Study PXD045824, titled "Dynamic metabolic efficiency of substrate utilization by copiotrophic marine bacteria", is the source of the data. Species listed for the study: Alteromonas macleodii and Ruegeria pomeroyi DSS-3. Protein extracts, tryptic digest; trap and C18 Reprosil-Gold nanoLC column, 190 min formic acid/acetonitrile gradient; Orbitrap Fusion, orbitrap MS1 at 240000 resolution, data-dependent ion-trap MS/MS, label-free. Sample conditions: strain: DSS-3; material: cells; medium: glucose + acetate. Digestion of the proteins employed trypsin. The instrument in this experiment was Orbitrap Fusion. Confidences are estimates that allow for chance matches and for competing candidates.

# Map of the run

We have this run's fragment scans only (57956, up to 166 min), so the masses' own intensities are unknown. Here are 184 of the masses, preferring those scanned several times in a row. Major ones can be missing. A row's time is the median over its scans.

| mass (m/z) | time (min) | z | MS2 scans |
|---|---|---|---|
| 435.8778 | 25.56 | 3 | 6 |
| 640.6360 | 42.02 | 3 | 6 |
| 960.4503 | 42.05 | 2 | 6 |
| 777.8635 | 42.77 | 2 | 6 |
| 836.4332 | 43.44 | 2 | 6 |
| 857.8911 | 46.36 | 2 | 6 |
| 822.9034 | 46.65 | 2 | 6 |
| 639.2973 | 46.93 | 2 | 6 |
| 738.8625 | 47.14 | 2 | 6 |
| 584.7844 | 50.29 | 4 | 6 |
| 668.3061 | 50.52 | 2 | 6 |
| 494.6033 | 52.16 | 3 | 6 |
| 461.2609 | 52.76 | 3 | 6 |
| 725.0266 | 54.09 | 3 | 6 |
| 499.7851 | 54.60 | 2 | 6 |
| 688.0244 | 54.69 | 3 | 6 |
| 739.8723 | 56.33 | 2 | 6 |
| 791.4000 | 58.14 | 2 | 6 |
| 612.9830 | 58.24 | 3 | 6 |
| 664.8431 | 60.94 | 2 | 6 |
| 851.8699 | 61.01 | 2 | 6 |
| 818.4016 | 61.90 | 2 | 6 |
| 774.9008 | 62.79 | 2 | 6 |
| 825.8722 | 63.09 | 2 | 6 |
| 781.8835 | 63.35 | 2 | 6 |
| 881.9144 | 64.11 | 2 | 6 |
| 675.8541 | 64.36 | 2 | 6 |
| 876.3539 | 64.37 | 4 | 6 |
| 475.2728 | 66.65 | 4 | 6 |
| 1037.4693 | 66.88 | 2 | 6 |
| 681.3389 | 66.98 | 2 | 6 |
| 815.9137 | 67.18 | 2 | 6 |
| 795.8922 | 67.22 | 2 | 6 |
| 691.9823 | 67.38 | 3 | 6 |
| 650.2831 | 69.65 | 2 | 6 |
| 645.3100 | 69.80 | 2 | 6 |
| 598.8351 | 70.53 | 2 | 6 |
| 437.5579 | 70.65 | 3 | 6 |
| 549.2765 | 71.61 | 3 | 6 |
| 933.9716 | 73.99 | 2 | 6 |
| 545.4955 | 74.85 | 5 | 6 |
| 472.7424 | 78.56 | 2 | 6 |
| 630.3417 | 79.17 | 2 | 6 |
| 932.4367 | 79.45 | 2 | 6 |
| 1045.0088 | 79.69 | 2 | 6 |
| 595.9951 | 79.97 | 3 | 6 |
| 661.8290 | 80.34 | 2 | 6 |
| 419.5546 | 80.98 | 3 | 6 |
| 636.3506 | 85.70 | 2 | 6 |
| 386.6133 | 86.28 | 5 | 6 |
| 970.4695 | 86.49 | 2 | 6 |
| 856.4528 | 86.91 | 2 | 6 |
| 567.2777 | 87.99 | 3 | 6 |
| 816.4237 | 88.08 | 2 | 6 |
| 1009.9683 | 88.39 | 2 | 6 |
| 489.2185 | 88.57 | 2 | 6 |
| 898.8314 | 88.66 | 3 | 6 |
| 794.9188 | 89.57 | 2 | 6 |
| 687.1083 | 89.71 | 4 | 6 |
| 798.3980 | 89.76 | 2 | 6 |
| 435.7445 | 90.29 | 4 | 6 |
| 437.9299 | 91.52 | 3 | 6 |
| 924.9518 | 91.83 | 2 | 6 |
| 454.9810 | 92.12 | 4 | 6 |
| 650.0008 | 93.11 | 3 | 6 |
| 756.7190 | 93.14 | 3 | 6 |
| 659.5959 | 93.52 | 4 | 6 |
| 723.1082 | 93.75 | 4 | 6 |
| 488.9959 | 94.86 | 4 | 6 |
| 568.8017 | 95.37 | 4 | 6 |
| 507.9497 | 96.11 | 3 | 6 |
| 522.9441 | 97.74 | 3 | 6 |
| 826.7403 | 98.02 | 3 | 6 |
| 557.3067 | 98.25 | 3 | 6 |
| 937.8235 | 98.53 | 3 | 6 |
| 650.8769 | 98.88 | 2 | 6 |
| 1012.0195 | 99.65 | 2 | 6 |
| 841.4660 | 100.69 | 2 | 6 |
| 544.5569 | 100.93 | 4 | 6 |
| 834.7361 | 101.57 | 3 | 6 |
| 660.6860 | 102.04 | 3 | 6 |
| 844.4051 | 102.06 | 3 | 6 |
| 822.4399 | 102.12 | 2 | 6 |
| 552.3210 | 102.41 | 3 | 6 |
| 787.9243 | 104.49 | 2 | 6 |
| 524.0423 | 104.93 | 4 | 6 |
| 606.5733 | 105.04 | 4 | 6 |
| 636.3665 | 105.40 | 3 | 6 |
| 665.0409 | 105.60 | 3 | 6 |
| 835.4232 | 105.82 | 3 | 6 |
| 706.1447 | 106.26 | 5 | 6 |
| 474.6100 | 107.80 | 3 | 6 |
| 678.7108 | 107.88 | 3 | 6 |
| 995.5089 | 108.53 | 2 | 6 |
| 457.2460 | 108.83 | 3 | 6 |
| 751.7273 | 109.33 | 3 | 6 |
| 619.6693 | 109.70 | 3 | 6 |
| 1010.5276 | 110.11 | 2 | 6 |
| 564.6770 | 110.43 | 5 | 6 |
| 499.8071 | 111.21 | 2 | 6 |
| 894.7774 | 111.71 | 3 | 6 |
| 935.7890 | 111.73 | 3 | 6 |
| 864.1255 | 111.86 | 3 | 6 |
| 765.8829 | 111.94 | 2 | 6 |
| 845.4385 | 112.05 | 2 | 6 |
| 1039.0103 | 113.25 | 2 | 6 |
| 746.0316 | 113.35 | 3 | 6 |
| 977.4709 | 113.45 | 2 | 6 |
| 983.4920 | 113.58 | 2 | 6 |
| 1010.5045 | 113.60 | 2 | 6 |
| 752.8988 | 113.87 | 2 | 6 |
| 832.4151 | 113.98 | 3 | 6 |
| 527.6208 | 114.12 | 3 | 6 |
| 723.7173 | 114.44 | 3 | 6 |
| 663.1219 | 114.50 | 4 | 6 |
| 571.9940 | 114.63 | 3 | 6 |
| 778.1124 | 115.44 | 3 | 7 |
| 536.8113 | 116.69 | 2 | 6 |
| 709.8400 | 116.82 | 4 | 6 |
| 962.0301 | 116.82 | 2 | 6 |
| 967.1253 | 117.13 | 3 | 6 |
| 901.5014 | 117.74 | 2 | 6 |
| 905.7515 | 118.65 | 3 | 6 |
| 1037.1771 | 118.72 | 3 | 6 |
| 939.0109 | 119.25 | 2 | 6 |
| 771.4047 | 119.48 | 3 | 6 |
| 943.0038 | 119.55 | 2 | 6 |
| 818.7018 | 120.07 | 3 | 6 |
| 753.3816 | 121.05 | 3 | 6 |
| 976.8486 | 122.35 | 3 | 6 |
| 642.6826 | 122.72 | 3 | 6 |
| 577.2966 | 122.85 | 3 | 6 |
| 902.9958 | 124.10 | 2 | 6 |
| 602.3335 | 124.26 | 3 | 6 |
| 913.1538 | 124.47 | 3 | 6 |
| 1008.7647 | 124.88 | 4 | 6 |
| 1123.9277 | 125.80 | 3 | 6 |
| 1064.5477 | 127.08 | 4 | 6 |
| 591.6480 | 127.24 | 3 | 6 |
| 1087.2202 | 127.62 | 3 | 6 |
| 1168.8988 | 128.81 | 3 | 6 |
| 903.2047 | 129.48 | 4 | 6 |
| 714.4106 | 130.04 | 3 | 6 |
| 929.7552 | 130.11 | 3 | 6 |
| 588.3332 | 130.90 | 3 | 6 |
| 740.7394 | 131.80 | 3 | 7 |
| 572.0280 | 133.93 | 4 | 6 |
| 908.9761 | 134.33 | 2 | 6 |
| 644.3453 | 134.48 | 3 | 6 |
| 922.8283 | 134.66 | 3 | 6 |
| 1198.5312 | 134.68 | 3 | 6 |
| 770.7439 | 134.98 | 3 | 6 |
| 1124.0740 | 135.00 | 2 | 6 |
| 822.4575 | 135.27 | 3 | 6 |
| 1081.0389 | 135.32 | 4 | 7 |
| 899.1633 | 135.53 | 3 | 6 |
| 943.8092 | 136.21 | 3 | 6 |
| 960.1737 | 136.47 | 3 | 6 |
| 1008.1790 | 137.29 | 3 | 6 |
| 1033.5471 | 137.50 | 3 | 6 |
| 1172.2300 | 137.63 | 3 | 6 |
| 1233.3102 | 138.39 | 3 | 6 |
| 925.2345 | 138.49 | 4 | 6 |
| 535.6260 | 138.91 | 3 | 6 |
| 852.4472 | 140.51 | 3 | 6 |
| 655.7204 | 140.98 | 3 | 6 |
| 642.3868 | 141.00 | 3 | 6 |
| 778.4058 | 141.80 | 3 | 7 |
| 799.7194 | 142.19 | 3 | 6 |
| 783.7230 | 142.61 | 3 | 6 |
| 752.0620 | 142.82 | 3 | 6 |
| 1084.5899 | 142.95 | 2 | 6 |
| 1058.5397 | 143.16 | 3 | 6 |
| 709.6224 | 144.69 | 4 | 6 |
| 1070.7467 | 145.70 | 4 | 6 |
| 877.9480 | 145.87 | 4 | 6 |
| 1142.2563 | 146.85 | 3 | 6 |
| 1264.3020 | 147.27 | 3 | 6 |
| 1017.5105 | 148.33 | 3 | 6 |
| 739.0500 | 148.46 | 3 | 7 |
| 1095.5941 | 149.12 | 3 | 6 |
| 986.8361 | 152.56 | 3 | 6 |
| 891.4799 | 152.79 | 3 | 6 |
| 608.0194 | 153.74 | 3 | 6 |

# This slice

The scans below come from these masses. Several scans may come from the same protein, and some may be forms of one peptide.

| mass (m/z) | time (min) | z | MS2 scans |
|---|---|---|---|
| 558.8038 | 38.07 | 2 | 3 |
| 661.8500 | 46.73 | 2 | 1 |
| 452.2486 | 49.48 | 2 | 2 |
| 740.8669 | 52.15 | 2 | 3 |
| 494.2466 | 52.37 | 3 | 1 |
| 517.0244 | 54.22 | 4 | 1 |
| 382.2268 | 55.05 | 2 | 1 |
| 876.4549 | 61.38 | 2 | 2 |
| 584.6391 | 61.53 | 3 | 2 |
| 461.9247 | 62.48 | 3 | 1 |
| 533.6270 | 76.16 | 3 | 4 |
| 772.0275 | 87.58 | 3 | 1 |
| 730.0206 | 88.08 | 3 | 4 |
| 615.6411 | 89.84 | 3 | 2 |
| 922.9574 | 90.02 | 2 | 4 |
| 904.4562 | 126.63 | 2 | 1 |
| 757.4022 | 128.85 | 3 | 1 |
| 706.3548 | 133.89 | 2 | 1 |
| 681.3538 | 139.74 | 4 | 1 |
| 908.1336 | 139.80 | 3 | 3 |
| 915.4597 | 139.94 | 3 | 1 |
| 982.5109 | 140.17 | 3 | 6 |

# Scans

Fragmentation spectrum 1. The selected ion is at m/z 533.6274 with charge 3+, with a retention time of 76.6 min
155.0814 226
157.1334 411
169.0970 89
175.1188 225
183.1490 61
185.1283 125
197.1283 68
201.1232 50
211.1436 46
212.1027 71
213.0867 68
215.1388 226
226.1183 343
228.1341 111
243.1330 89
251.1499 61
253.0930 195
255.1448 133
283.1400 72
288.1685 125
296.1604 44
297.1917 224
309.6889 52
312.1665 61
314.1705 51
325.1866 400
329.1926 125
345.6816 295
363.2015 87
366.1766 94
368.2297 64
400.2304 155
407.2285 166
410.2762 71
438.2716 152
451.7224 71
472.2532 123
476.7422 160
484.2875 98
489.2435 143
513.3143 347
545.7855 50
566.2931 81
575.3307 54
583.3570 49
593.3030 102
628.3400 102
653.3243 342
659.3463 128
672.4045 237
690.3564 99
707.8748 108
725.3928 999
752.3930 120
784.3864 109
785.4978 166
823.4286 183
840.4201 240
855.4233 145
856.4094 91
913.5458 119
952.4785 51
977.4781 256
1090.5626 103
Peak labels: 175.12 -> y(1) +R, 329.19 -> y(3) +GP, 400.23 -> y(4) +A, 513.31 -> y(5) +L, 628.34 -> y(6) +D, 725.39 -> y(7) +P, 363.20 -> y(7)^2, 840.42 -> y(8) +D, 977.48 -> y(9) +H, 489.24 -> y(9)^2, 1090.56 -> y(10) +I, 545.79 -> y(10)^2, 659.35 -> y(13)^2 +GAV, 707.87 -> y(14)^2 +P, 472.25 -> y(14)^3, 185.13 -> b(2) +AL, 255.14 -> y(2)-17, 312.17 -> y(3)-17, 157.13 -> a(2), 226.12 -> internal PGA, 228.13 -> internal GAV, 325.19 -> internal PGAV, 366.18 -> internal IHD, 438.27 -> internal PGAVI, 575.33 -> internal PGAVIH
Best candidate: ALPGAVIHDPDLAGPR - confident
From: 5-oxoprolinase subunit A (pxpA, Q5LMA4)

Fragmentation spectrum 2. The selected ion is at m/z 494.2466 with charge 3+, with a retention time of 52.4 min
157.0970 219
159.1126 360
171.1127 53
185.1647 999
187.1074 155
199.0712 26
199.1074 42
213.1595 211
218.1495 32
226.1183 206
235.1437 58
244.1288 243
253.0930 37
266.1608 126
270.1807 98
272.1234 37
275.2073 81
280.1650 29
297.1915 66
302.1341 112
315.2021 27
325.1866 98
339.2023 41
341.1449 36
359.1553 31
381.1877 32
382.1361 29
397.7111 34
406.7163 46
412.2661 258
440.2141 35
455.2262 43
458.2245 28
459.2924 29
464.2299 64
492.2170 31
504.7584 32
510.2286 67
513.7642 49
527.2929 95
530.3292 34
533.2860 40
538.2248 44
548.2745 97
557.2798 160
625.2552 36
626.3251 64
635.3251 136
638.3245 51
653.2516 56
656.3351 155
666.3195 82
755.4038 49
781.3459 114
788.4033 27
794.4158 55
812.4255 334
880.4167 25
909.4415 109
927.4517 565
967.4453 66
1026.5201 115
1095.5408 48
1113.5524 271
Peak labels: 218.15 -> y(2) +AK, 159.11 -> y(3)^2 +V, 459.29 -> y(5) +AA, 530.33 -> y(6) +A, 235.14 -> a(2)
Best candidate: VYDTAGDAGTAAAVAK - fairly confident
From: Leucine-binding protein domain-containing protein (SPO0398, Q5LWE4)
Likely also present: VIGVSVDGVEDHKK, 3+, precursor 494.60. Ions: 213.16 -> b(2), 270.18 -> b(3), 275.21 -> y(2), 412.27 -> y(3), 527.29 -> y(4), 656.34 -> y(5), 755.40 -> y(6), 812.43 -> y(7), 927.45 -> y(8), 1026.52 -> y(9), 1113.55 -> y(10)

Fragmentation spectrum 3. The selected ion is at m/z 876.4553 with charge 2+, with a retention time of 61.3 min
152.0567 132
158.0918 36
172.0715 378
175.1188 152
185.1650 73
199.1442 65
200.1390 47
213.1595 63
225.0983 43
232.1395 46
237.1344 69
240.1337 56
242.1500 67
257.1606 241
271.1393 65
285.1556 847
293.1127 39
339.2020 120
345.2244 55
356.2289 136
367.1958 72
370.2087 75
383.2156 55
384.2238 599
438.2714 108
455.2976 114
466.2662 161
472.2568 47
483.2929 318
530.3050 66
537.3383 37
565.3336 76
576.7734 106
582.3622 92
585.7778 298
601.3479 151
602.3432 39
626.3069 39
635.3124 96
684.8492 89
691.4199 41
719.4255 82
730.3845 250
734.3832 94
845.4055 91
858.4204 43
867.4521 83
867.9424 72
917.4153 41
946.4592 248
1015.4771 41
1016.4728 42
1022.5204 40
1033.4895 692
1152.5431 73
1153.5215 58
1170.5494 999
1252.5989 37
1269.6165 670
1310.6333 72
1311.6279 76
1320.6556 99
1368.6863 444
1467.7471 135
Peak labels: 175.12 -> y(1) +R, 232.14 -> y(2) +G, 345.22 -> y(3) +L, 530.31 -> y(5) +GQ, 730.38 -> y(7) +EA, 845.41 -> y(8) +D, 946.46 -> y(9) +T, 1033.49 -> y(10) +S, 1170.55 -> y(11) +H, 585.78 -> y(11)^2, 1269.62 -> y(12) +V, 635.31 -> y(12)^2, 1368.69 -> y(13) +V, 684.85 -> y(13)^2, 1467.75 -> y(14) +V, 734.38 -> y(14)^2, 172.07 -> b(2) +GN, 285.16 -> b(3) +I, 384.22 -> b(4) +V, 483.29 -> b(5) +V, 582.36 -> b(6) +V, 719.43 -> b(7) +H, 1022.52 -> b(10) +STD, 158.09 -> y(1)-17, 1015.48 -> y(10)-18, 1016.47 -> y(10)-17, 1152.54 -> y(11)-18, 1153.52 -> y(11)-17, 576.77 -> y(11)-18^2, 1252.60 -> y(12)-17, 626.31 -> y(12)-18^2, 367.20 -> b(4)-17, 466.27 -> b(5)-17, 565.33 -> b(6)-17, 257.16 -> a(3), 356.23 -> a(4), 455.30 -> a(5), 691.42 -> a(7), 867.45 -> prec-18^2, 867.94 -> prec-17^2, 185.17 -> internal IV-28, 199.14 -> internal VV, 213.16 -> internal IV, 225.10 -> internal HS, 237.13 -> internal VH, 242.15 -> internal QL, 370.21 -> internal AGQL
Best candidate: GNIVVVHSTDEAGQLGR - confident
From: Leucine-binding protein domain-containing protein (SPO0398, Q5LWE4)

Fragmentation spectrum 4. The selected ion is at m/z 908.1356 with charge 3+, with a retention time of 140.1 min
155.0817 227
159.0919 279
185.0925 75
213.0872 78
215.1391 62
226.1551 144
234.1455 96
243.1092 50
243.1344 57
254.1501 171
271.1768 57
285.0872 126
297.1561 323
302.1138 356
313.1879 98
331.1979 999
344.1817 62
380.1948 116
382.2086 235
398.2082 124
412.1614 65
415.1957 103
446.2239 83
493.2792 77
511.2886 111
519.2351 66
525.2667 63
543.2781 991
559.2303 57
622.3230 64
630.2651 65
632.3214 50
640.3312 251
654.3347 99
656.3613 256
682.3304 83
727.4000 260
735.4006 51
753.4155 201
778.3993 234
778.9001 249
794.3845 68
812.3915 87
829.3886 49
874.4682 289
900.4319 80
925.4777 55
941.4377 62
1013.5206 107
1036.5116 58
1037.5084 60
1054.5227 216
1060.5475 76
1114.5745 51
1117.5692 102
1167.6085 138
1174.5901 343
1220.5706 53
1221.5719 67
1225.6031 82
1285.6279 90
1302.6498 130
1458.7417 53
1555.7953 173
Peak labels: 234.15 -> y(2) +SK, 331.20 -> y(3) +P, 446.22 -> y(4) +D, 543.28 -> y(5) +P, 656.36 -> y(6) +L, 727.40 -> y(7) +A, 874.47 -> y(8) +F, 1060.55 -> y(9) +W, 1117.57 -> y(10) +G, 1174.59 -> y(11) +G, 1302.65 -> y(12) +Q, 1458.74 -> y(14) +GV, 1555.80 -> y(15) +P, 778.40 -> y(15)^2, 302.11 -> b(2) +WD, 415.20 -> b(3) +I, 812.39 -> b(7), 925.48 -> b(8) +L, 1054.52 -> b(9) +E, 1167.61 -> b(10) +L, 313.19 -> y(3)-18, 525.27 -> y(5)-18, 1285.63 -> y(12)-17, 794.38 -> b(7)-18, 1036.51 -> b(9)-18, 155.08 -> internal PG, 185.09 -> internal PS, 213.09 -> internal PD, 215.14 -> internal TL, 243.11 -> internal QGG, 243.13 -> internal LE, 254.15 -> internal PGV, 297.16 -> internal PAQ, 344.18 -> internal TLE, 382.21 -> internal PGVQ, 511.29 -> internal PAQTL, 640.33 -> internal PAQTLE, 159.09 -> imm(W), 778.90 -> y(15)^2+i, 1037.51 -> b(9)-18+i
Best candidate: WDIPAQTLELPGVQGGWFALPDPSK - confident
From: Leucine-binding protein domain-containing protein (SPO0398, Q5LWE4)

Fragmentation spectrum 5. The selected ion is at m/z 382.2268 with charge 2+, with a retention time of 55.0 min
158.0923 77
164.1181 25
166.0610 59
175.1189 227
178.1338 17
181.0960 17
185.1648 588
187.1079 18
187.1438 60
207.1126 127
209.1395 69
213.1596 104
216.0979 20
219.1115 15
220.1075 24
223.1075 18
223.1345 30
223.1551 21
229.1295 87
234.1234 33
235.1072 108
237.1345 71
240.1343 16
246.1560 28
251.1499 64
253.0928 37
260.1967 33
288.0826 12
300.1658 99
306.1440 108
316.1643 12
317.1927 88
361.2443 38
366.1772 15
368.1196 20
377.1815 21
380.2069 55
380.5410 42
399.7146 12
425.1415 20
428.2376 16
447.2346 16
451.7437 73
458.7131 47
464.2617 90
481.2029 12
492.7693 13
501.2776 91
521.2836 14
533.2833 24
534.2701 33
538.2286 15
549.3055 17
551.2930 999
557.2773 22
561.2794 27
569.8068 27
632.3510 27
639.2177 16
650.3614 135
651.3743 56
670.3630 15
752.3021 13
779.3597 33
Peak labels: 175.12 -> y(1) +R, 246.16 -> y(2) +A, 317.19 -> y(3) +A, 464.26 -> y(4) +F, 551.29 -> y(5) +S, 650.36 -> y(6) +V, 213.16 -> b(2) +LV, 158.09 -> y(1)-17, 229.13 -> y(2)-17, 300.17 -> y(3)-17, 447.23 -> y(4)-17, 533.28 -> y(5)-18, 534.27 -> y(5)-17, 632.35 -> y(6)-18, 185.16 -> a(2), 187.11 -> internal VS, 207.11 -> internal SF-28, 219.11 -> internal FA, 235.11 -> internal SF, 306.14 -> internal SFA, 377.18 -> internal SFAA
Best candidate: LVSFAAR - confident
From: Leucine-binding protein domain-containing protein (SPO0398, Q5LWE4)

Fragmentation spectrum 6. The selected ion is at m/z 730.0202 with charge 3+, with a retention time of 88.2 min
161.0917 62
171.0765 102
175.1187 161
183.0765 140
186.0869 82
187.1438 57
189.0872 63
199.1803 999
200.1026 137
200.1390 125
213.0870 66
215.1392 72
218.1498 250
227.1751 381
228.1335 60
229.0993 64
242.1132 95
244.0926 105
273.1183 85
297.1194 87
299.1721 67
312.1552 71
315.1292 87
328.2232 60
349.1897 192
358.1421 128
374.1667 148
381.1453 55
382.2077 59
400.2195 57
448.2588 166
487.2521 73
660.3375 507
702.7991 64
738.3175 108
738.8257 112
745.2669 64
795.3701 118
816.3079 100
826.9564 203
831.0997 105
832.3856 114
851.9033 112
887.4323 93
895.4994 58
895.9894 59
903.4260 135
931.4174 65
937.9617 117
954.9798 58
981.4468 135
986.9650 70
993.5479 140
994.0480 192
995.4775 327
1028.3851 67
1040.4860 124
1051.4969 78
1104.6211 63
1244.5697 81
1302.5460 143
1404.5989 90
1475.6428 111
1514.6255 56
Peak labels: 218.15 -> y(2) +AK, 349.19 -> y(3) +M, 448.26 -> y(4) +V, 660.34 -> y(6) +PD, 832.39 -> y(8) +GD, 903.43 -> y(9) +A, 1040.49 -> y(10) +H, 1244.57 -> y(12) +GF, 1404.60 -> y(13) +C[Carbamidomethyl], 702.80 -> y(13)^2, 1475.64 -> y(14) +A, 738.32 -> y(14)^2, 981.45 -> y(19)^2, 227.18 -> b(2) +II, 328.22 -> b(3) +T, 200.14 -> y(2)-18, 199.18 -> a(2), 161.09 -> internal TS-28, 171.08 -> internal TS-18, 186.09 -> internal AN, 187.14 -> internal IT-28, 189.09 -> internal TS, 213.09 -> internal DP, 215.14 -> internal IT, 228.13 -> internal NI, 244.09 -> internal AGD, 273.12 -> internal SAN, 299.17 -> internal ANI, 312.16 -> internal PDV, 374.17 -> internal TSAN, 738.83 -> y(14)^2+i
Best candidate: IITSANIAC[Carbamidomethyl]GFHAGDPDVMAK - confident
From: 5-oxoprolinase subunit A (pxpA, Q5LMA4)

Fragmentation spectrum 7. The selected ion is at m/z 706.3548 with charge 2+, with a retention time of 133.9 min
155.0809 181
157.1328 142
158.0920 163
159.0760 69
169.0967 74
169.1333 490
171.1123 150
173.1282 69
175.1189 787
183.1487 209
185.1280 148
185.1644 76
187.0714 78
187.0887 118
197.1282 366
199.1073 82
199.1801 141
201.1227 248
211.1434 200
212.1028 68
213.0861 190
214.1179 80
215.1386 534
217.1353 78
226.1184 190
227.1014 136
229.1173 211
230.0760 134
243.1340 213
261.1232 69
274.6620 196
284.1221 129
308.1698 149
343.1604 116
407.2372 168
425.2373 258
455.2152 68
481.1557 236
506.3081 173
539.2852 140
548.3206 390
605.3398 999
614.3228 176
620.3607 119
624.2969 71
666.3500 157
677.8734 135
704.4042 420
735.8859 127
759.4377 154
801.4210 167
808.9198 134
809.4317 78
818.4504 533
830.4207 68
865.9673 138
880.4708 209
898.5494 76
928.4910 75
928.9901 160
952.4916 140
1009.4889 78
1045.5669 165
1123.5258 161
Peak labels: -
Best candidate: none found

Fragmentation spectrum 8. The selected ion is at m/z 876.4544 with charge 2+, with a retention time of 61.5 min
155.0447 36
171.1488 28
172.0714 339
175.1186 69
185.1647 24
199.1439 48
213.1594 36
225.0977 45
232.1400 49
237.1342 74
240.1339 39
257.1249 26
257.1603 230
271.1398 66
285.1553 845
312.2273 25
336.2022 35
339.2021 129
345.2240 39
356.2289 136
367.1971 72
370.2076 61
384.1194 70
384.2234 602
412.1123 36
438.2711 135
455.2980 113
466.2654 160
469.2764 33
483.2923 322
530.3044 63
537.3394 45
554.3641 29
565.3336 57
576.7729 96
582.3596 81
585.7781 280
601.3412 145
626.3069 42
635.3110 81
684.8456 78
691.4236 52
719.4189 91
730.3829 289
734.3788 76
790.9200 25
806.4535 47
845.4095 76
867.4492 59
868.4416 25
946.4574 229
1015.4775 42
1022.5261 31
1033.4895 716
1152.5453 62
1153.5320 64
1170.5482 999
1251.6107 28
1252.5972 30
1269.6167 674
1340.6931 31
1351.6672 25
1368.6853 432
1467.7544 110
Same precursor as scan 3 and at about the same time. Shared peaks include scan 3's y(11), y(11)^2, y(12), y(12)^2, y(13), y(13)^2, y(14) and y(14)^2.
Peak labels: 175.12 -> y(1) +R, 232.14 -> y(2) +G, 345.22 -> y(3) +L, 530.30 -> y(5) +GQ, 601.34 -> y(6) +A, 730.38 -> y(7) +E, 845.41 -> y(8) +D, 946.46 -> y(9) +T, 1033.49 -> y(10) +S, 1170.55 -> y(11) +H, 585.78 -> y(11)^2, 1269.62 -> y(12) +V, 635.31 -> y(12)^2, 1368.69 -> y(13) +V, 684.85 -> y(13)^2, 1467.75 -> y(14) +V, 734.38 -> y(14)^2, 790.92 -> y(15)^2 +I, 172.07 -> b(2) +GN, 285.16 -> b(3) +I, 384.22 -> b(4) +V, 483.29 -> b(5) +V, 582.36 -> b(6) +V, 719.42 -> b(7) +H, 806.45 -> b(8) +S, 1022.53 -> b(10) +TD, 1015.48 -> y(10)-18, 1152.55 -> y(11)-18, 1153.53 -> y(11)-17, 576.77 -> y(11)-18^2, 1251.61 -> y(12)-18, 1252.60 -> y(12)-17, 626.31 -> y(12)-18^2, 1351.67 -> y(13)-17, 155.04 -> b(2)-17, 367.20 -> b(4)-17, 466.27 -> b(5)-17, 565.33 -> b(6)-17, 257.16 -> a(3), 356.23 -> a(4), 455.30 -> a(5), 554.36 -> a(6), 691.42 -> a(7), 867.45 -> prec-18^2, 171.15 -> internal VV-28, 185.16 -> internal IV-28, 199.14 -> internal VV, 213.16 -> internal IV, 225.10 -> internal HS, 237.13 -> internal VH, 257.12 -> internal AGQ, 312.23 -> internal IVV, 336.20 -> internal VVH, 370.21 -> internal AGQL
Best candidate: GNIVVVHSTDEAGQLGR - confident
From: Leucine-binding protein domain-containing protein (SPO0398, Q5LWE4)

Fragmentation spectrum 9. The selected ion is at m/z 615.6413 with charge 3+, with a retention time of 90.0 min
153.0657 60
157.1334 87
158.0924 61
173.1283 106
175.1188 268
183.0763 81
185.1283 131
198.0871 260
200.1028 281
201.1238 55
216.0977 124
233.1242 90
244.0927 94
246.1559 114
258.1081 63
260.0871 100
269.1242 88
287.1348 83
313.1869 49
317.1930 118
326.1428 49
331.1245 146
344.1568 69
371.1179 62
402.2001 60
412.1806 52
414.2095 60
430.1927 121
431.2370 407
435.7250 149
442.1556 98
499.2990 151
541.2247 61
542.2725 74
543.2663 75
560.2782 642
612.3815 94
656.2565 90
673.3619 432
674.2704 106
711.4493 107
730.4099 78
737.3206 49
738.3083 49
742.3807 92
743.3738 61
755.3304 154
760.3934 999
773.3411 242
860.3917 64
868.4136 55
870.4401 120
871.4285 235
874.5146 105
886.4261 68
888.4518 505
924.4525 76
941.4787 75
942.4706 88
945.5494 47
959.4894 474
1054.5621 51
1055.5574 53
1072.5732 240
Peak labels: 175.12 -> y(1) +R, 246.16 -> y(2) +A, 317.19 -> y(3) +A, 431.24 -> y(4) +N, 560.28 -> y(5) +E, 673.36 -> y(6) +L, 760.39 -> y(7) +S, 888.45 -> y(8) +Q, 959.49 -> y(9) +A, 1072.57 -> y(10) +L, 216.10 -> b(3) +GSA, 344.16 -> b(4) +Q, 674.27 -> b(8), 773.34 -> b(9) +V, 886.43 -> b(10) +L, 158.09 -> y(1)-17, 414.21 -> y(4)-17, 542.27 -> y(5)-18, 742.38 -> y(7)-18, 743.37 -> y(7)-17, 870.44 -> y(8)-18, 871.43 -> y(8)-17, 435.73 -> y(8)-18^2, 941.48 -> y(9)-18, 942.47 -> y(9)-17, 1054.56 -> y(10)-18, 198.09 -> b(3)-18, 326.14 -> b(4)-18, 656.26 -> b(8)-18, 755.33 -> b(9)-18, 868.41 -> b(10)-18, 157.13 -> internal LA-28, 173.13 -> internal SL-28, 185.13 -> internal LA, 200.10 -> internal AQ, 201.12 -> internal SL, 244.09 -> internal EN, 260.09 -> internal SGD, 269.12 -> internal SAQ-18, 287.13 -> internal SAQ, 313.19 -> internal LAQ, 331.12 -> internal SGDA, 1055.56 -> y(10)-18+i
Best candidate: GSAQSGDAVLAQSLENAAR - confident
From: Leucine-binding protein domain-containing protein (SPO0398, Q5LWE4)

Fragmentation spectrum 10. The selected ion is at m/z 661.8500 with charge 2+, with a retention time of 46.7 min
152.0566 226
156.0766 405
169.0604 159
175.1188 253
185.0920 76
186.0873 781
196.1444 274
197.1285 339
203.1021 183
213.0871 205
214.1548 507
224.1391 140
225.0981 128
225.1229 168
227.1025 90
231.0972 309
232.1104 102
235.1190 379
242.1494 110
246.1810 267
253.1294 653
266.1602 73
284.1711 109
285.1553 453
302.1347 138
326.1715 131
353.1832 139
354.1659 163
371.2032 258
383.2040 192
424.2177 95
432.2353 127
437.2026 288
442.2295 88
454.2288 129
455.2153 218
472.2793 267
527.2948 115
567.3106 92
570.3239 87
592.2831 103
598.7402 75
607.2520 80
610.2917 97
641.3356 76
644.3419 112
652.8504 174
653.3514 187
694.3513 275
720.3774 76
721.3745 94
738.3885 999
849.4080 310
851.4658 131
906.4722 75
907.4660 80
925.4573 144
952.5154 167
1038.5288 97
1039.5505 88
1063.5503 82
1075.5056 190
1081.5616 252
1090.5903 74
Peak labels: 284.17 -> y(2) +HK, 371.20 -> y(3) +S, 527.29 -> y(5) +GV, 641.34 -> y(6) +N, 738.39 -> y(7) +P, 851.47 -> y(8) +L, 1081.56 -> y(10) +ET, 242.15 -> b(2) +QI, 952.52 -> b(9), 266.16 -> y(2)-18, 720.38 -> y(7)-18, 1063.55 -> y(10)-18, 224.14 -> b(2)-18, 225.12 -> b(2)-17, 353.18 -> b(3)-18, 354.17 -> b(3)-17, 454.23 -> b(4)-18, 455.22 -> b(4)-17, 567.31 -> b(5)-18, 214.15 -> a(2), 652.85 -> prec-18^2, 592.28 -> internal PNGVSH, 653.35 -> prec-18^2+i
Best candidate: QIETLPNGVSHK - fairly confident
From: Signal peptidase I (lepB, Q5LNK4)

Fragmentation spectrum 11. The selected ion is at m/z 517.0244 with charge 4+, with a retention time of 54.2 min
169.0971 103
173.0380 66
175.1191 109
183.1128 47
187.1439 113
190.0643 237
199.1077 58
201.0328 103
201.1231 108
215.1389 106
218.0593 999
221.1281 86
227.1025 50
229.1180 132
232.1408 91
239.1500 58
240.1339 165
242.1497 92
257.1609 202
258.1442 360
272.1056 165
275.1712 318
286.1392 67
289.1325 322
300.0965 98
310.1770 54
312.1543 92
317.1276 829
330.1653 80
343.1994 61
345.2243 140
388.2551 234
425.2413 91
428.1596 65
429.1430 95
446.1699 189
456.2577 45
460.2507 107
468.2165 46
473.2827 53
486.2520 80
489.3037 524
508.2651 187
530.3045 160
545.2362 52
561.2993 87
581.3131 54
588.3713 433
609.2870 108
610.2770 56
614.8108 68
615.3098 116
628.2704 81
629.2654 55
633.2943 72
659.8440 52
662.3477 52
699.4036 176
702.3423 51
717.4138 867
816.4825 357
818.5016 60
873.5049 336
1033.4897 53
Relative to scan 3, the neutral mass is about 313.17 Da heavier. The peaks in common include that scan's y(1), y(2), y(3), y(5) and y(10).
Peak labels: 175.12 -> y(1) +R, 232.14 -> y(2) +G, 345.22 -> y(3) +L, 473.28 -> y(4) +Q, 530.30 -> y(5) +G, 1033.49 -> y(10), 456.26 -> y(4)-17, 468.22 -> b(5)-17, 659.84 -> b(13)-17^2
Best candidate: QGKGNIVVVHSTDEAGQLGR - fairly confident
From: Leucine-binding protein domain-containing protein (SPO0398, Q5LWE4)
Likely also present: C[Carbamidomethyl]GVEVTLQK, 2+, precursor 517.27. Ions: 218.06 -> b(2), 275.17 -> y(2), 317.13 -> b(3), 388.26 -> y(3), 446.17 -> b(4), 489.30 -> y(4), 545.24 -> b(5), 588.37 -> y(5), 717.41 -> y(6), 816.48 -> y(7), 873.50 -> y(8)

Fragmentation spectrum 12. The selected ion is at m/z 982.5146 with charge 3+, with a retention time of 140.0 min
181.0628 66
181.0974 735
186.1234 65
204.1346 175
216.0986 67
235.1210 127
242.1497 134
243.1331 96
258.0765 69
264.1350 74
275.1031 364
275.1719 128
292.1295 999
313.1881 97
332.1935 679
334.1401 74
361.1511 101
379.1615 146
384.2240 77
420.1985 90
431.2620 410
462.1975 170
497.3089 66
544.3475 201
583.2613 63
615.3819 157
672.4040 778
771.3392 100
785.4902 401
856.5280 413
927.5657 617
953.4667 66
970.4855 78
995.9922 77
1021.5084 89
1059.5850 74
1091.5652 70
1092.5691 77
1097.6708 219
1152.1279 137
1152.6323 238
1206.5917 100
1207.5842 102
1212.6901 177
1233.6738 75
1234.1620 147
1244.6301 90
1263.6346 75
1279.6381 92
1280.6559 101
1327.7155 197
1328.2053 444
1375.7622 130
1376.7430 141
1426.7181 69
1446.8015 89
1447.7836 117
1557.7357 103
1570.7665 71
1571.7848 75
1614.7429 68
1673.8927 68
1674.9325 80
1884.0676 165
Peak labels: 204.13 -> y(2) +GK, 275.17 -> y(3) +A, 332.19 -> y(4) +G, 431.26 -> y(5) +V, 544.35 -> y(6) +L, 615.38 -> y(7) +A, 672.40 -> y(8) +G, 785.49 -> y(9) +I, 856.53 -> y(10) +A, 927.57 -> y(11) +A, 1097.67 -> y(13) +GI, 1212.69 -> y(14) +D, 1375.76 -> y(15) +Y, 1446.80 -> y(16) +A, 1884.07 -> y(21), 1059.59 -> y(23)^2 +PH, 1152.13 -> y(26)^2 +GGA, 1233.67 -> y(27)^2 +Y, 1327.72 -> y(29)^2 +ST, 292.13 -> b(2) +YQ, 379.16 -> b(3) +S, 1570.77 -> b(16), 186.12 -> y(2)-18, 275.10 -> b(2)-17, 361.15 -> b(3)-18, 462.20 -> b(4)-18, 264.14 -> a(2), 216.10 -> internal QS, 235.12 -> internal PH, 242.15 -> internal GLA, 313.19 -> internal GIAA, 1152.63 -> y(26)^2+i
Best candidate: YQSTYGGAPHPIGGLAYDGIAAIGALVGAGK - confident
From: Leucine-binding protein domain-containing protein (SPO0398, Q5LWE4)

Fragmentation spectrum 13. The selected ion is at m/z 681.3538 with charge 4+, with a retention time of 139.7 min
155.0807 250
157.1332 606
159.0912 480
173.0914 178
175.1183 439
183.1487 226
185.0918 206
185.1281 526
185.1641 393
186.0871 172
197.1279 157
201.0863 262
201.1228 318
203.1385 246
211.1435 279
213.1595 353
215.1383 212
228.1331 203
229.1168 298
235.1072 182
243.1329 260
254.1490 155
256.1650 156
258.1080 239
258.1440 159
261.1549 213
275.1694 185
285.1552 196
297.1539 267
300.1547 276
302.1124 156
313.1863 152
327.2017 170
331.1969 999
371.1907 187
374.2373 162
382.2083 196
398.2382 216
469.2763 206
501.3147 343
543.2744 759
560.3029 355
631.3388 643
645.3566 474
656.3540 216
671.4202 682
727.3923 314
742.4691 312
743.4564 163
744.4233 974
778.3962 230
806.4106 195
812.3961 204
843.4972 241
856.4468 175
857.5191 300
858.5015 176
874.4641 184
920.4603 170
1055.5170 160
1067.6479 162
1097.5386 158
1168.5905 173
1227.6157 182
Same neutral mass as scan 4, in a different charge state and at about the same time. Recurring here: scan 4's b(2), b(7), y(3), y(5), y(6), y(7), y(8) and y(15)^2.
Peak labels: 331.20 -> y(3) +PSK, 543.27 -> y(5) +PD, 656.35 -> y(6) +L, 727.39 -> y(7) +A, 874.46 -> y(8) +F, 778.40 -> y(15)^2, 302.11 -> b(2) +WD, 812.40 -> b(7), 313.19 -> y(3)-18, 856.45 -> y(8)-18, 254.15 -> internal PGV, 285.16 -> internal GVQ, 297.15 -> internal PAQ, 382.21 -> internal PGVQ, 159.09 -> imm(W)
Best candidate: WDIPAQTLELPGVQGGWFALPDPSK - fairly confident
From: Leucine-binding protein domain-containing protein (SPO0398, Q5LWE4)

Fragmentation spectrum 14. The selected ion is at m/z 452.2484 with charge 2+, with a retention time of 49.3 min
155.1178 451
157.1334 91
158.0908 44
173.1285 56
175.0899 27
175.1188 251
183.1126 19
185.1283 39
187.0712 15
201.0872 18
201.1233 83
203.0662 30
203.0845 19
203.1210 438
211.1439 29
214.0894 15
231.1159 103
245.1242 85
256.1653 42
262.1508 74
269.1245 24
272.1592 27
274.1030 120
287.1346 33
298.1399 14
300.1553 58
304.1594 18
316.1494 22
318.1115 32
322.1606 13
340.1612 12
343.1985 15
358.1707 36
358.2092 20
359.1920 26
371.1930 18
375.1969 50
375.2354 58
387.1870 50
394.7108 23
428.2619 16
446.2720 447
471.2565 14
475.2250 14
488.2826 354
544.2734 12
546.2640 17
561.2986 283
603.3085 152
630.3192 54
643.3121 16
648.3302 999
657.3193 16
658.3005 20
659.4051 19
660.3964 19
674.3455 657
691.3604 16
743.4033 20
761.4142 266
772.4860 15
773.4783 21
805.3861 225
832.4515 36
Peak labels: 175.12 -> y(1) +R, 262.15 -> y(2) +S, 375.24 -> y(3) +I, 446.27 -> y(4) +A, 561.30 -> y(5) +D, 648.33 -> y(6) +S, 761.41 -> y(7) +I, 832.45 -> y(8) +A, 256.17 -> b(3) +AAI, 343.20 -> b(4) +S, 158.09 -> y(1)-17, 245.12 -> y(2)-17, 358.21 -> y(3)-17, 428.26 -> y(4)-18, 544.27 -> y(5)-17, 630.32 -> y(6)-18, 743.40 -> y(7)-18, 157.13 -> internal AI-28, 173.13 -> internal IS-28, 183.11 -> internal IS-18, 185.13 -> internal AI, 187.07 -> internal DA, 201.12 -> internal IS, 203.07 -> internal SD, 272.16 -> internal AIS, 274.10 -> internal SDA, 298.14 -> internal ISD-18, 300.16 -> internal DAI, 316.15 -> internal ISD, 387.19 -> internal AISD
Best candidate: AAISDAISR - confident
From: Leucine-binding protein domain-containing protein (SPO0398, Q5LWE4)
Likely also present: VMADLAER, 2+, precursor 452.73. Ions: 231.12 -> b(2), 304.16 -> y(2), 375.20 -> y(3), 488.28 -> y(4), 603.31 -> y(5), 674.35 -> y(6), 805.39 -> y(7)

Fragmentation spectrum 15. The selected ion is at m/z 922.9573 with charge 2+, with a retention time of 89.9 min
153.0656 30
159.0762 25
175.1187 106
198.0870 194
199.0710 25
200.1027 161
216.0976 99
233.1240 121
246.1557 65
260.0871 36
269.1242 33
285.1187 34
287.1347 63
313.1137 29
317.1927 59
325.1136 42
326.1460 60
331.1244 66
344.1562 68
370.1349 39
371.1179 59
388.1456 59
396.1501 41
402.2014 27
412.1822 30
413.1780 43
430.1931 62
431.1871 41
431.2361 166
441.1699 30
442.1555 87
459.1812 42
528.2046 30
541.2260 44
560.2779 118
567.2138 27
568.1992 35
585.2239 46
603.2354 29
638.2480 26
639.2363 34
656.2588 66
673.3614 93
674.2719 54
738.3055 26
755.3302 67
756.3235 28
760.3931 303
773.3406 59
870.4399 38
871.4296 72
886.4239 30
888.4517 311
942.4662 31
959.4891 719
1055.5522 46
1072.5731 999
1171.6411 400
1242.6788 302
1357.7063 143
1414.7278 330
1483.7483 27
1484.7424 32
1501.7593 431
The same neutral mass as scan 9, at another charge and at about the same time. The peaks in common include scan 9's y(3), y(4), y(5), y(6), y(7), y(8), y(9) and y(10).
Peak labels: 175.12 -> y(1) +R, 246.16 -> y(2) +A, 317.19 -> y(3) +A, 431.24 -> y(4) +N, 560.28 -> y(5) +E, 673.36 -> y(6) +L, 760.39 -> y(7) +S, 888.45 -> y(8) +Q, 959.49 -> y(9) +A, 1072.57 -> y(10) +L, 1171.64 -> y(11) +V, 1242.68 -> y(12) +A, 1357.71 -> y(13) +D, 1414.73 -> y(14) +G, 1501.76 -> y(15) +S, 216.10 -> b(3) +GSA, 344.16 -> b(4) +Q, 431.19 -> b(5) +S, 603.24 -> b(7) +GD, 674.27 -> b(8) +A, 773.34 -> b(9) +V, 886.42 -> b(10) +L, 870.44 -> y(8)-18, 871.43 -> y(8)-17, 942.47 -> y(9)-17, 1055.55 -> y(10)-17, 1483.75 -> y(15)-18, 1484.74 -> y(15)-17, 198.09 -> b(3)-18, 326.15 -> b(4)-18, 413.18 -> b(5)-18, 585.22 -> b(7)-18, 656.26 -> b(8)-18, 755.33 -> b(9)-18, 159.08 -> internal SA, 200.10 -> internal AQ, 260.09 -> internal SGD, 269.12 -> internal SAQ-18, 287.13 -> internal SAQ, 331.12 -> internal SGDA, 388.15 -> internal QSGD
Best candidate: GSAQSGDAVLAQSLENAAR - confident
From: Leucine-binding protein domain-containing protein (SPO0398, Q5LWE4)

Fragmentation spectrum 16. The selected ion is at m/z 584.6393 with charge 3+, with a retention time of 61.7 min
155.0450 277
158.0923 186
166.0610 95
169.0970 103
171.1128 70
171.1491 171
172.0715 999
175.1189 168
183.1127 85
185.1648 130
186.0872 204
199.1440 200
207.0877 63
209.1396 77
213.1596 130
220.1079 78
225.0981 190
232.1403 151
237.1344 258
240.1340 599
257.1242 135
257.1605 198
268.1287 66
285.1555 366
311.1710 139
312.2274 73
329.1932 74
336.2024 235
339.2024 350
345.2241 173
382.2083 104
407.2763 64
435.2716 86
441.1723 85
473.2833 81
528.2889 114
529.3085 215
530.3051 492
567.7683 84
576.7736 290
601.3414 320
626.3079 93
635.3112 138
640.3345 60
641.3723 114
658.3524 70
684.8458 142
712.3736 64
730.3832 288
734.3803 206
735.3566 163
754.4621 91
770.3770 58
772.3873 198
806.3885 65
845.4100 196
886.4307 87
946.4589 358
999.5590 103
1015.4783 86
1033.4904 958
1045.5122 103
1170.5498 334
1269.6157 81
Same neutral mass as scan 3, in a different charge state and at about the same time. Shared peaks include that scan's y(8), y(9), y(10), y(11), y(12), y(12)^2, y(13)^2 and y(14)^2.
Peak labels: 175.12 -> y(1) +R, 232.14 -> y(2) +G, 345.22 -> y(3) +L, 473.28 -> y(4) +Q, 530.31 -> y(5) +G, 601.34 -> y(6) +A, 730.38 -> y(7) +E, 845.41 -> y(8) +D, 946.46 -> y(9) +T, 1033.49 -> y(10) +S, 1170.55 -> y(11) +H, 1269.62 -> y(12) +V, 635.31 -> y(12)^2, 684.85 -> y(13)^2 +V, 734.38 -> y(14)^2 +V, 172.07 -> b(2) +GN, 285.16 -> b(3) +I, 158.09 -> y(1)-17, 712.37 -> y(7)-18, 1015.48 -> y(10)-18, 576.77 -> y(11)-18^2, 626.31 -> y(12)-18^2, 155.05 -> b(2)-17, 268.13 -> b(3)-17, 257.16 -> a(3), 171.11 -> internal LG, 171.15 -> internal VV-28, 185.16 -> internal IV-28, 186.09 -> internal GQ, 199.14 -> internal VV, 207.09 -> internal HS-18, 209.14 -> internal VH-28, 213.16 -> internal IV, 225.10 -> internal HS, 237.13 -> internal VH, 257.12 -> internal AGQ, 312.23 -> internal IVV, 336.20 -> internal VVH, 435.27 -> internal VVVH, 441.17 -> internal HSTD
Best candidate: GNIVVVHSTDEAGQLGR - confident
From: Leucine-binding protein domain-containing protein (SPO0398, Q5LWE4)

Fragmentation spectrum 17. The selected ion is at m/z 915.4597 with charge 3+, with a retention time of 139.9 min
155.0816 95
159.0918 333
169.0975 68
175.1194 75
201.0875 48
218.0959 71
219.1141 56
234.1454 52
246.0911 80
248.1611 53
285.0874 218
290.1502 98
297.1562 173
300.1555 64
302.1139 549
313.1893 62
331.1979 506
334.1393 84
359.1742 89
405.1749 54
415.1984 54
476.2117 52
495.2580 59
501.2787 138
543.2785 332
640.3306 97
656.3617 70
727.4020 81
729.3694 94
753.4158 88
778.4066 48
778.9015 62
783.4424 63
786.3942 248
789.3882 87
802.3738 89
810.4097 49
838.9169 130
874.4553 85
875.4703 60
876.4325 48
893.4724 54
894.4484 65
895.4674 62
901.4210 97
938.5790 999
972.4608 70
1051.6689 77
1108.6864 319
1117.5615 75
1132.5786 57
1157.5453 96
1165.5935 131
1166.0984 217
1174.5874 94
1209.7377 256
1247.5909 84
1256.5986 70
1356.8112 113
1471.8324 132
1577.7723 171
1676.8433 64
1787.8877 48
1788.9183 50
Peak labels: 234.15 -> y(2) +SK, 331.20 -> y(3) +P, 543.28 -> y(5) +PD, 656.36 -> y(6) +L, 727.40 -> y(7) +A, 1117.56 -> y(10) +GWF, 1174.59 -> y(11) +G, 778.41 -> y(15)^2, 1165.59 -> y(22)^2, 302.11 -> b(2) +WD, 415.20 -> b(3) +I, 313.19 -> y(3)-18, 297.16 -> internal PAQ, 159.09 -> imm(W), 778.90 -> y(15)^2+i, 1166.10 -> y(22)^2+i
Best candidate: WDIPAQTLELPGVQGGWFALPDPSK plus a sodium ion in place of a proton (+21.982 Da), site not determined - tentative
From: Leucine-binding protein domain-containing protein (SPO0398, Q5LWE4), if the peptide is right

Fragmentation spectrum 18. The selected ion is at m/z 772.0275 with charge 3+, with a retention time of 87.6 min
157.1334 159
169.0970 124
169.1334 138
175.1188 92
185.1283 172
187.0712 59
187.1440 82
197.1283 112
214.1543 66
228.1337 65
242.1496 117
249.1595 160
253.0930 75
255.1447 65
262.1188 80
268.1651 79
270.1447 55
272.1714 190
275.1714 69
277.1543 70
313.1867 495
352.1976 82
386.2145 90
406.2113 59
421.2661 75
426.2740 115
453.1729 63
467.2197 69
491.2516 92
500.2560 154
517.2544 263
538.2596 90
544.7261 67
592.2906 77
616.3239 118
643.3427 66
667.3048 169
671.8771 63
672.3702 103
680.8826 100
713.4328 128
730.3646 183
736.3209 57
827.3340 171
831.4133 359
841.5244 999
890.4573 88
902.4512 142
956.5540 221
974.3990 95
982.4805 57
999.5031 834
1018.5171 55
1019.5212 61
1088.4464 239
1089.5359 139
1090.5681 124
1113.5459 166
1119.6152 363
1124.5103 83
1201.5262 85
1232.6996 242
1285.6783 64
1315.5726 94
Peak labels: 175.12 -> y(1) +R, 272.17 -> y(2) +P, 386.21 -> y(3) +N, 517.25 -> y(4) +M, 616.32 -> y(5) +V, 730.36 -> y(6) +N, 831.41 -> y(7) +T, 902.45 -> y(8) +A, 999.50 -> y(9) +P, 500.26 -> y(9)^2, 1113.55 -> y(10) +N, 352.20 -> b(3) +TIH, 467.22 -> b(4) +D, 538.26 -> b(5) +A, 667.30 -> b(6) +E, 827.33 -> b(7) +C[Carbamidomethyl], 974.40 -> b(8) +F, 1088.45 -> b(9) +N, 544.73 -> b(9)^2, 1201.53 -> b(10) +L, 1315.57 -> b(11) +N, 255.14 -> y(2)-17, 982.48 -> y(9)-17, 491.25 -> y(9)-18^2, 197.13 -> b(2)-18, 187.14 -> a(2), 169.10 -> internal PA, 187.07 -> internal DA, 228.13 -> internal NL, 253.09 -> internal HD, 262.12 -> internal FN, 270.14 -> internal PAT, 453.17 -> internal HDAE
Best candidate: TIHDAEC[Carbamidomethyl]FNLNPATNVMNPR - confident
From: Serine hydroxymethyltransferase (glyA-3, Q5LMN4)
Likely also present: ALQLYDPSLRGALK, 2+, precursor 772.94. Ions: 185.13 -> b(2), 313.19 -> b(3), 426.27 -> b(4), 841.52 -> y(8), 956.55 -> y(9), 1119.62 -> y(10), 1232.70 -> y(11)

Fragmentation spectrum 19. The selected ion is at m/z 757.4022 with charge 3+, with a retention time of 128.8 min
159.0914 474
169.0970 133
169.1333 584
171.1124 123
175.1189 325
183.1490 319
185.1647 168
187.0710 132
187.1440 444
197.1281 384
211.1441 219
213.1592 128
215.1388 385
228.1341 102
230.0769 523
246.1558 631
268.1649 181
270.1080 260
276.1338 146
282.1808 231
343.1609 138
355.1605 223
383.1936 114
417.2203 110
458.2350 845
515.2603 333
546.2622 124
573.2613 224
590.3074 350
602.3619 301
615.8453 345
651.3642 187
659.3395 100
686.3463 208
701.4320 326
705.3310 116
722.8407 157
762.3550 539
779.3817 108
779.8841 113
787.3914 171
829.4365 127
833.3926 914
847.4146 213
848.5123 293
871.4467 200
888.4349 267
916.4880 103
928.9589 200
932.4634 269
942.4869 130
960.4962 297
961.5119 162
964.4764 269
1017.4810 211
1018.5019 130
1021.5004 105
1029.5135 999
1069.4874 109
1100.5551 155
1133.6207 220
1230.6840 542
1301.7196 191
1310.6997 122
Peak labels: 175.12 -> y(1) +R, 590.31 -> y(5), 705.33 -> y(6) +D, 762.36 -> y(7) +G, 833.39 -> y(8) +A, 932.46 -> y(9) +V, 1029.51 -> y(10) +P, 515.26 -> y(10)^2, 1100.56 -> y(11) +A, 276.13 -> b(3) +AGF, 847.41 -> b(9), 960.50 -> b(10) +L, 942.49 -> b(10)-18, 268.16 -> internal GLP, 282.18 -> internal PIA, 343.16 -> internal VAGD
Best candidate: AGFLAC[Carbamidomethyl]GIGLPIAPVAGDMNGLR - fairly confident
From: Serine hydroxymethyltransferase (glyA-3, Q5LMN4)
Likely also present: GLGEMNPEQLWETTLDPDAR, 3+, precursor 758.02. Ions: 171.11 -> b(2), 228.13 -> b(3), 246.16 -> y(2), 458.24 -> y(4), 573.26 -> y(5), 686.35 -> y(6), 787.39 -> y(7), 1017.48 -> y(9)

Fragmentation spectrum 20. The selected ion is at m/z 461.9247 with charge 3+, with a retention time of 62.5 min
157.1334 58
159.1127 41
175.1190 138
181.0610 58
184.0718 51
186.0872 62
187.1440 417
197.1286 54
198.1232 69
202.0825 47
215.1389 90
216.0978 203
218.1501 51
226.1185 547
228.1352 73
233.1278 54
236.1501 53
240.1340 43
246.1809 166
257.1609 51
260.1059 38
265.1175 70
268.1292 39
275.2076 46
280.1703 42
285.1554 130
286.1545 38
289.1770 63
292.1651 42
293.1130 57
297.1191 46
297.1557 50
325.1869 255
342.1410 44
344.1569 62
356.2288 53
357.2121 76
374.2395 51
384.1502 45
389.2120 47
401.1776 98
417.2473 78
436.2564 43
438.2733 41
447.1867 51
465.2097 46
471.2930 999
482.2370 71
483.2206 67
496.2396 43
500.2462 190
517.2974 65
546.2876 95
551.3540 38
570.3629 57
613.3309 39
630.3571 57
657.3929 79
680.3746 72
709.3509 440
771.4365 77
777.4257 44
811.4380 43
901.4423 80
Peak labels: 246.18 -> y(2) +VK, 374.24 -> y(3) +Q, 471.29 -> y(4) +P, 236.15 -> y(4)^2, 570.36 -> y(5) +V, 657.39 -> y(6) +S, 771.44 -> y(7) +N, 216.10 -> b(2) +SQ, 344.16 -> b(3) +Q, 401.18 -> b(4) +G, 500.25 -> b(5) +V, 613.33 -> b(6) +I, 356.23 -> y(3)-18, 357.21 -> y(3)-17, 384.15 -> b(4)-17, 482.24 -> b(5)-18, 483.22 -> b(5)-17, 184.07 -> internal NS-18, 186.09 -> internal QG, 197.13 -> internal VP, 198.12 -> internal PQ-28, 202.08 -> internal NS, 226.12 -> internal PQ, 228.14 -> internal IN, 285.16 -> internal QGV, 325.19 -> internal VPQ
Best candidate: SQQGVINSVPQVK - confident
From: Leucine-binding protein domain-containing protein (SPO0398, Q5LWE4)

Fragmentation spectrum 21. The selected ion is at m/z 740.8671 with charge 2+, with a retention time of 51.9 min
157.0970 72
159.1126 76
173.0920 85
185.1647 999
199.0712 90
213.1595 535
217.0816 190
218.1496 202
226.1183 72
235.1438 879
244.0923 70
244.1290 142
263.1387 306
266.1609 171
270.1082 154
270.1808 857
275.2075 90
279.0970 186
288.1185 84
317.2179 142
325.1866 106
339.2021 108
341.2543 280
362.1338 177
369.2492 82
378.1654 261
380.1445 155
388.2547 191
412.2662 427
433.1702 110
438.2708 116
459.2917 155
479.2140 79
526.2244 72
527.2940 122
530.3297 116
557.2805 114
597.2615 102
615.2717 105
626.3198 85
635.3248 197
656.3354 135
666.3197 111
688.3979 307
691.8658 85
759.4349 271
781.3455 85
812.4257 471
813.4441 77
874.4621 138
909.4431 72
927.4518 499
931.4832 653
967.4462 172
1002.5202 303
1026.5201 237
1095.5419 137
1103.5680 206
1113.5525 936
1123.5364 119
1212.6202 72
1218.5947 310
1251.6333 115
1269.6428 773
The same neutral mass as scan 2, in a different charge state and at about the same time. The peaks in common include that scan's y(2), y(5) and y(6).
Peak labels: 218.15 -> y(2) +AK, 317.22 -> y(3) +V, 388.25 -> y(4) +A, 459.29 -> y(5) +A, 530.33 -> y(6) +A, 688.40 -> y(8) +GT, 759.43 -> y(9) +A, 874.46 -> y(10) +D, 931.48 -> y(11) +G, 1002.52 -> y(12) +A, 1103.57 -> y(13) +T, 1218.59 -> y(14) +D, 263.14 -> b(2) +VY, 378.17 -> b(3) +D, 479.21 -> b(4) +T, 235.14 -> a(2), 226.12 -> internal TAA-18, 244.09 -> internal AGD, 244.13 -> internal TAA, 270.11 -> internal DTA-18, 288.12 -> internal DTA, 362.13 -> internal YDT-18, 380.14 -> internal YDT
Best candidate: VYDTAGDAGTAAAVAK - confident
From: Leucine-binding protein domain-containing protein (SPO0398, Q5LWE4)
Likely also present: VIGVSVDGVEDHKK, 2+, precursor 741.40. Ions: 213.16 -> b(2), 270.18 -> b(3), 275.21 -> y(2), 369.25 -> b(4), 412.27 -> y(3), 527.29 -> y(4), 656.34 -> y(5), 812.43 -> y(7), 927.45 -> y(8), 1026.52 -> y(9), 1113.55 -> y(10), 1212.62 -> y(11), 1269.64 -> y(12)

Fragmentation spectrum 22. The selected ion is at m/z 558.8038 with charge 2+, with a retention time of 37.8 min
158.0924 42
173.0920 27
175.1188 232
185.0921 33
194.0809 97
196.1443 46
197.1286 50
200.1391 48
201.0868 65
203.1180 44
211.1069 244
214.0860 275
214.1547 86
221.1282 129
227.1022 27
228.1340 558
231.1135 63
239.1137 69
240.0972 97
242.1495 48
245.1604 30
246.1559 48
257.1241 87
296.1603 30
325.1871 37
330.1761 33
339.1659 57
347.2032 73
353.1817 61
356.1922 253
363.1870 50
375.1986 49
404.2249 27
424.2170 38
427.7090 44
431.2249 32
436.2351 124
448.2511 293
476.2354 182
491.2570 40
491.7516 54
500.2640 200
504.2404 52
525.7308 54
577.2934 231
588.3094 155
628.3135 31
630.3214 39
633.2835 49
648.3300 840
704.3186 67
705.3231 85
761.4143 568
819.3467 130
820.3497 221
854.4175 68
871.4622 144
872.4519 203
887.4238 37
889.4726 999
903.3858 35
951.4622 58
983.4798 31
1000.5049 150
Peak labels: 175.12 -> y(1) +R, 246.16 -> y(2) +A, 347.20 -> y(3) +T, 448.25 -> y(4) +T, 577.29 -> y(5) +E, 648.33 -> y(6) +A, 761.41 -> y(7) +I, 889.47 -> y(8) +Q, 228.13 -> b(2) +VQ, 356.19 -> b(3) +Q, 158.09 -> y(1)-17, 330.18 -> y(3)-17, 431.22 -> y(4)-17, 630.32 -> y(6)-18, 872.45 -> y(8)-17, 436.24 -> y(8)-18^2, 1000.50 -> y(9)-17, 500.26 -> y(9)-18^2, 211.11 -> b(2)-17, 339.17 -> b(3)-17, 854.42 -> b(8)-17, 200.14 -> a(2), 173.09 -> internal TA, 201.09 -> internal AE, 214.15 -> internal QI-28, 242.15 -> internal QI, 257.12 -> internal QQ
Best candidate: VQQIAETTAR - confident
From: Serine hydroxymethyltransferase (glyA-3, Q5LMN4)
Likely also present: FM[Oxidation]DAEEAER, 2+, precursor 557.23. Ions: 375.20 -> y(3), 504.24 -> y(4), 633.28 -> y(5), 704.32 -> y(6), 819.35 -> y(7)

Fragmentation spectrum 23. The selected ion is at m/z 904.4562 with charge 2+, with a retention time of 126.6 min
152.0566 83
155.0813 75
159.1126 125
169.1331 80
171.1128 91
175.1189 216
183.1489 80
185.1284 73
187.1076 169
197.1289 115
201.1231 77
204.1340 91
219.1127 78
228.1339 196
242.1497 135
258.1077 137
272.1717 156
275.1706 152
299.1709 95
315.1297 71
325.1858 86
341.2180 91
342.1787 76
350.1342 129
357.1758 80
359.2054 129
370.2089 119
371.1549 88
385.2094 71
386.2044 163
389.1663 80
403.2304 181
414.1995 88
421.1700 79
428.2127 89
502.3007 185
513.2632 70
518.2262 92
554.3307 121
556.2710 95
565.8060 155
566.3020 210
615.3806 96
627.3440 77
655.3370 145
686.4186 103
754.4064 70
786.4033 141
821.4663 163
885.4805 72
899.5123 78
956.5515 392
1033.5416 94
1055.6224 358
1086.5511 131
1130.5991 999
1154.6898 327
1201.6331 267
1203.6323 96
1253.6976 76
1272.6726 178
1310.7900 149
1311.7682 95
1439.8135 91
Peak labels: 175.12 -> y(1) +R, 821.47 -> y(6), 1033.54 -> y(8) +PD, 1130.60 -> y(9) +P, 565.81 -> y(9)^2, 1201.63 -> y(10) +A, 1272.67 -> y(11) +A, 187.11 -> b(2) +SV, 389.17 -> b(4) +SD, 371.15 -> b(4)-18, 518.23 -> b(5)-18, 159.11 -> a(2), 350.13 -> internal SDF, 421.17 -> internal SDFA
Best candidate: SVSDFAAPPDTVWLFR - confident
From: Neutral zinc metallopeptidase (SPO2268, Q5LR63)
Likely also present: AAVQEGVVVGGGVALVQAGK, 2+, precursor 905.01. Ions: 204.13 -> y(2), 242.15 -> b(3), 275.17 -> y(3), 370.21 -> b(4), 403.23 -> y(4), 502.30 -> y(5), 556.27 -> b(6), 615.38 -> y(6), 655.34 -> b(7), 686.42 -> y(7), 754.41 -> b(8), 956.55 -> y(11), 1055.62 -> y(12), 1154.69 -> y(13), 1439.81 -> y(16)

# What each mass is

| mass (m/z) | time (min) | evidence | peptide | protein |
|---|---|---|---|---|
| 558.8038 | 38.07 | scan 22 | VQQIAETTAR | glyA-3 |
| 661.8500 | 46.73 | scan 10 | QIETLPNGVSHK | lepB |
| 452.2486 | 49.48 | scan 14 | AAISDAISR | Leucine-binding protein domain-containing protein (Q5LWE4) |
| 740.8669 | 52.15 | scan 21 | VYDTAGDAGTAAAVAK | Leucine-binding protein domain-containing protein (Q5LWE4) |
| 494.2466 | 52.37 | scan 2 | VYDTAGDAGTAAAVAK | Leucine-binding protein domain-containing protein (Q5LWE4) |
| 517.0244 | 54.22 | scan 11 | QGKGNIVVVHSTDEAGQLGR | Leucine-binding protein domain-containing protein (Q5LWE4) |
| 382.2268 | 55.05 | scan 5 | LVSFAAR | Leucine-binding protein domain-containing protein (Q5LWE4) |
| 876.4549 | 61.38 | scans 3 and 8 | GNIVVVHSTDEAGQLGR | Leucine-binding protein domain-containing protein (Q5LWE4) |
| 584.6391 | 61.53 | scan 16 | GNIVVVHSTDEAGQLGR | Leucine-binding protein domain-containing protein (Q5LWE4) |
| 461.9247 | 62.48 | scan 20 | SQQGVINSVPQVK | Leucine-binding protein domain-containing protein (Q5LWE4) |
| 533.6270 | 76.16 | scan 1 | ALPGAVIHDPDLAGPR | pxpA |
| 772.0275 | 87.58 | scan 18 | TIHDAEC[Carbamidomethyl]FNLNPATNVMNPR | glyA-3 |
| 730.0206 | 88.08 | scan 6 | IITSANIAC[Carbamidomethyl]GFHAGDPDVMAK | pxpA |
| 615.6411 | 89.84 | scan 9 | GSAQSGDAVLAQSLENAAR | Leucine-binding protein domain-containing protein (Q5LWE4) |
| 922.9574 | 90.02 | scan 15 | GSAQSGDAVLAQSLENAAR | Leucine-binding protein domain-containing protein (Q5LWE4) |
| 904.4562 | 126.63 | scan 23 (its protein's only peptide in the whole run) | SVSDFAAPPDTVWLFR | Neutral zinc metallopeptidase (Q5LR63) (rests on one peptide) |
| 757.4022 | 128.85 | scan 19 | AGFLAC[Carbamidomethyl]GIGLPIAPVAGDMNGLR | glyA-3 |
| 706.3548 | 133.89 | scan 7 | unlabelled | - |
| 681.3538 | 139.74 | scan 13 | WDIPAQTLELPGVQGGWFALPDPSK | Leucine-binding protein domain-containing protein (Q5LWE4) |
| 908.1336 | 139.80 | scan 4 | WDIPAQTLELPGVQGGWFALPDPSK | Leucine-binding protein domain-containing protein (Q5LWE4) |
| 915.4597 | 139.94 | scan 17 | WDIPAQTLELPGVQGGWFALPDPSK and a sodium ion in place of a proton (+21.982 Da), position not fixed by the fragments (only a guess) | Leucine-binding protein domain-containing protein (Q5LWE4), if the peptide is right |
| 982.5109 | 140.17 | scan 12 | YQSTYGGAPHPIGGLAYDGIAAIGALVGAGK | Leucine-binding protein domain-containing protein (Q5LWE4) |

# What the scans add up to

- Scans 1 and 6: 2 peptides of 5-oxoprolinase subunit A (pxpA, Q5LMA4). These scans cover residues 28-48 and 181-196 of its 253 residues.
- Scans 2, 3, 4, 5, 8, 9, 11, 12, 13, 14, 15, 16, 20 and 21: 9 peptides of Leucine-binding protein domain-containing protein (SPO0398, Q5LWE4). These scans cover residues 54-72, 87-102, 163-198, 212-224, 270-294 and 302-332 of its 391 residues. Scan 17 may belong here too.
- Scans 18, 19 and 22: 3 peptides of Serine hydroxymethyltransferase (glyA-3, Q5LMN4). These scans cover residues 9-18, 37-56 and 355-377 of its 431 residues.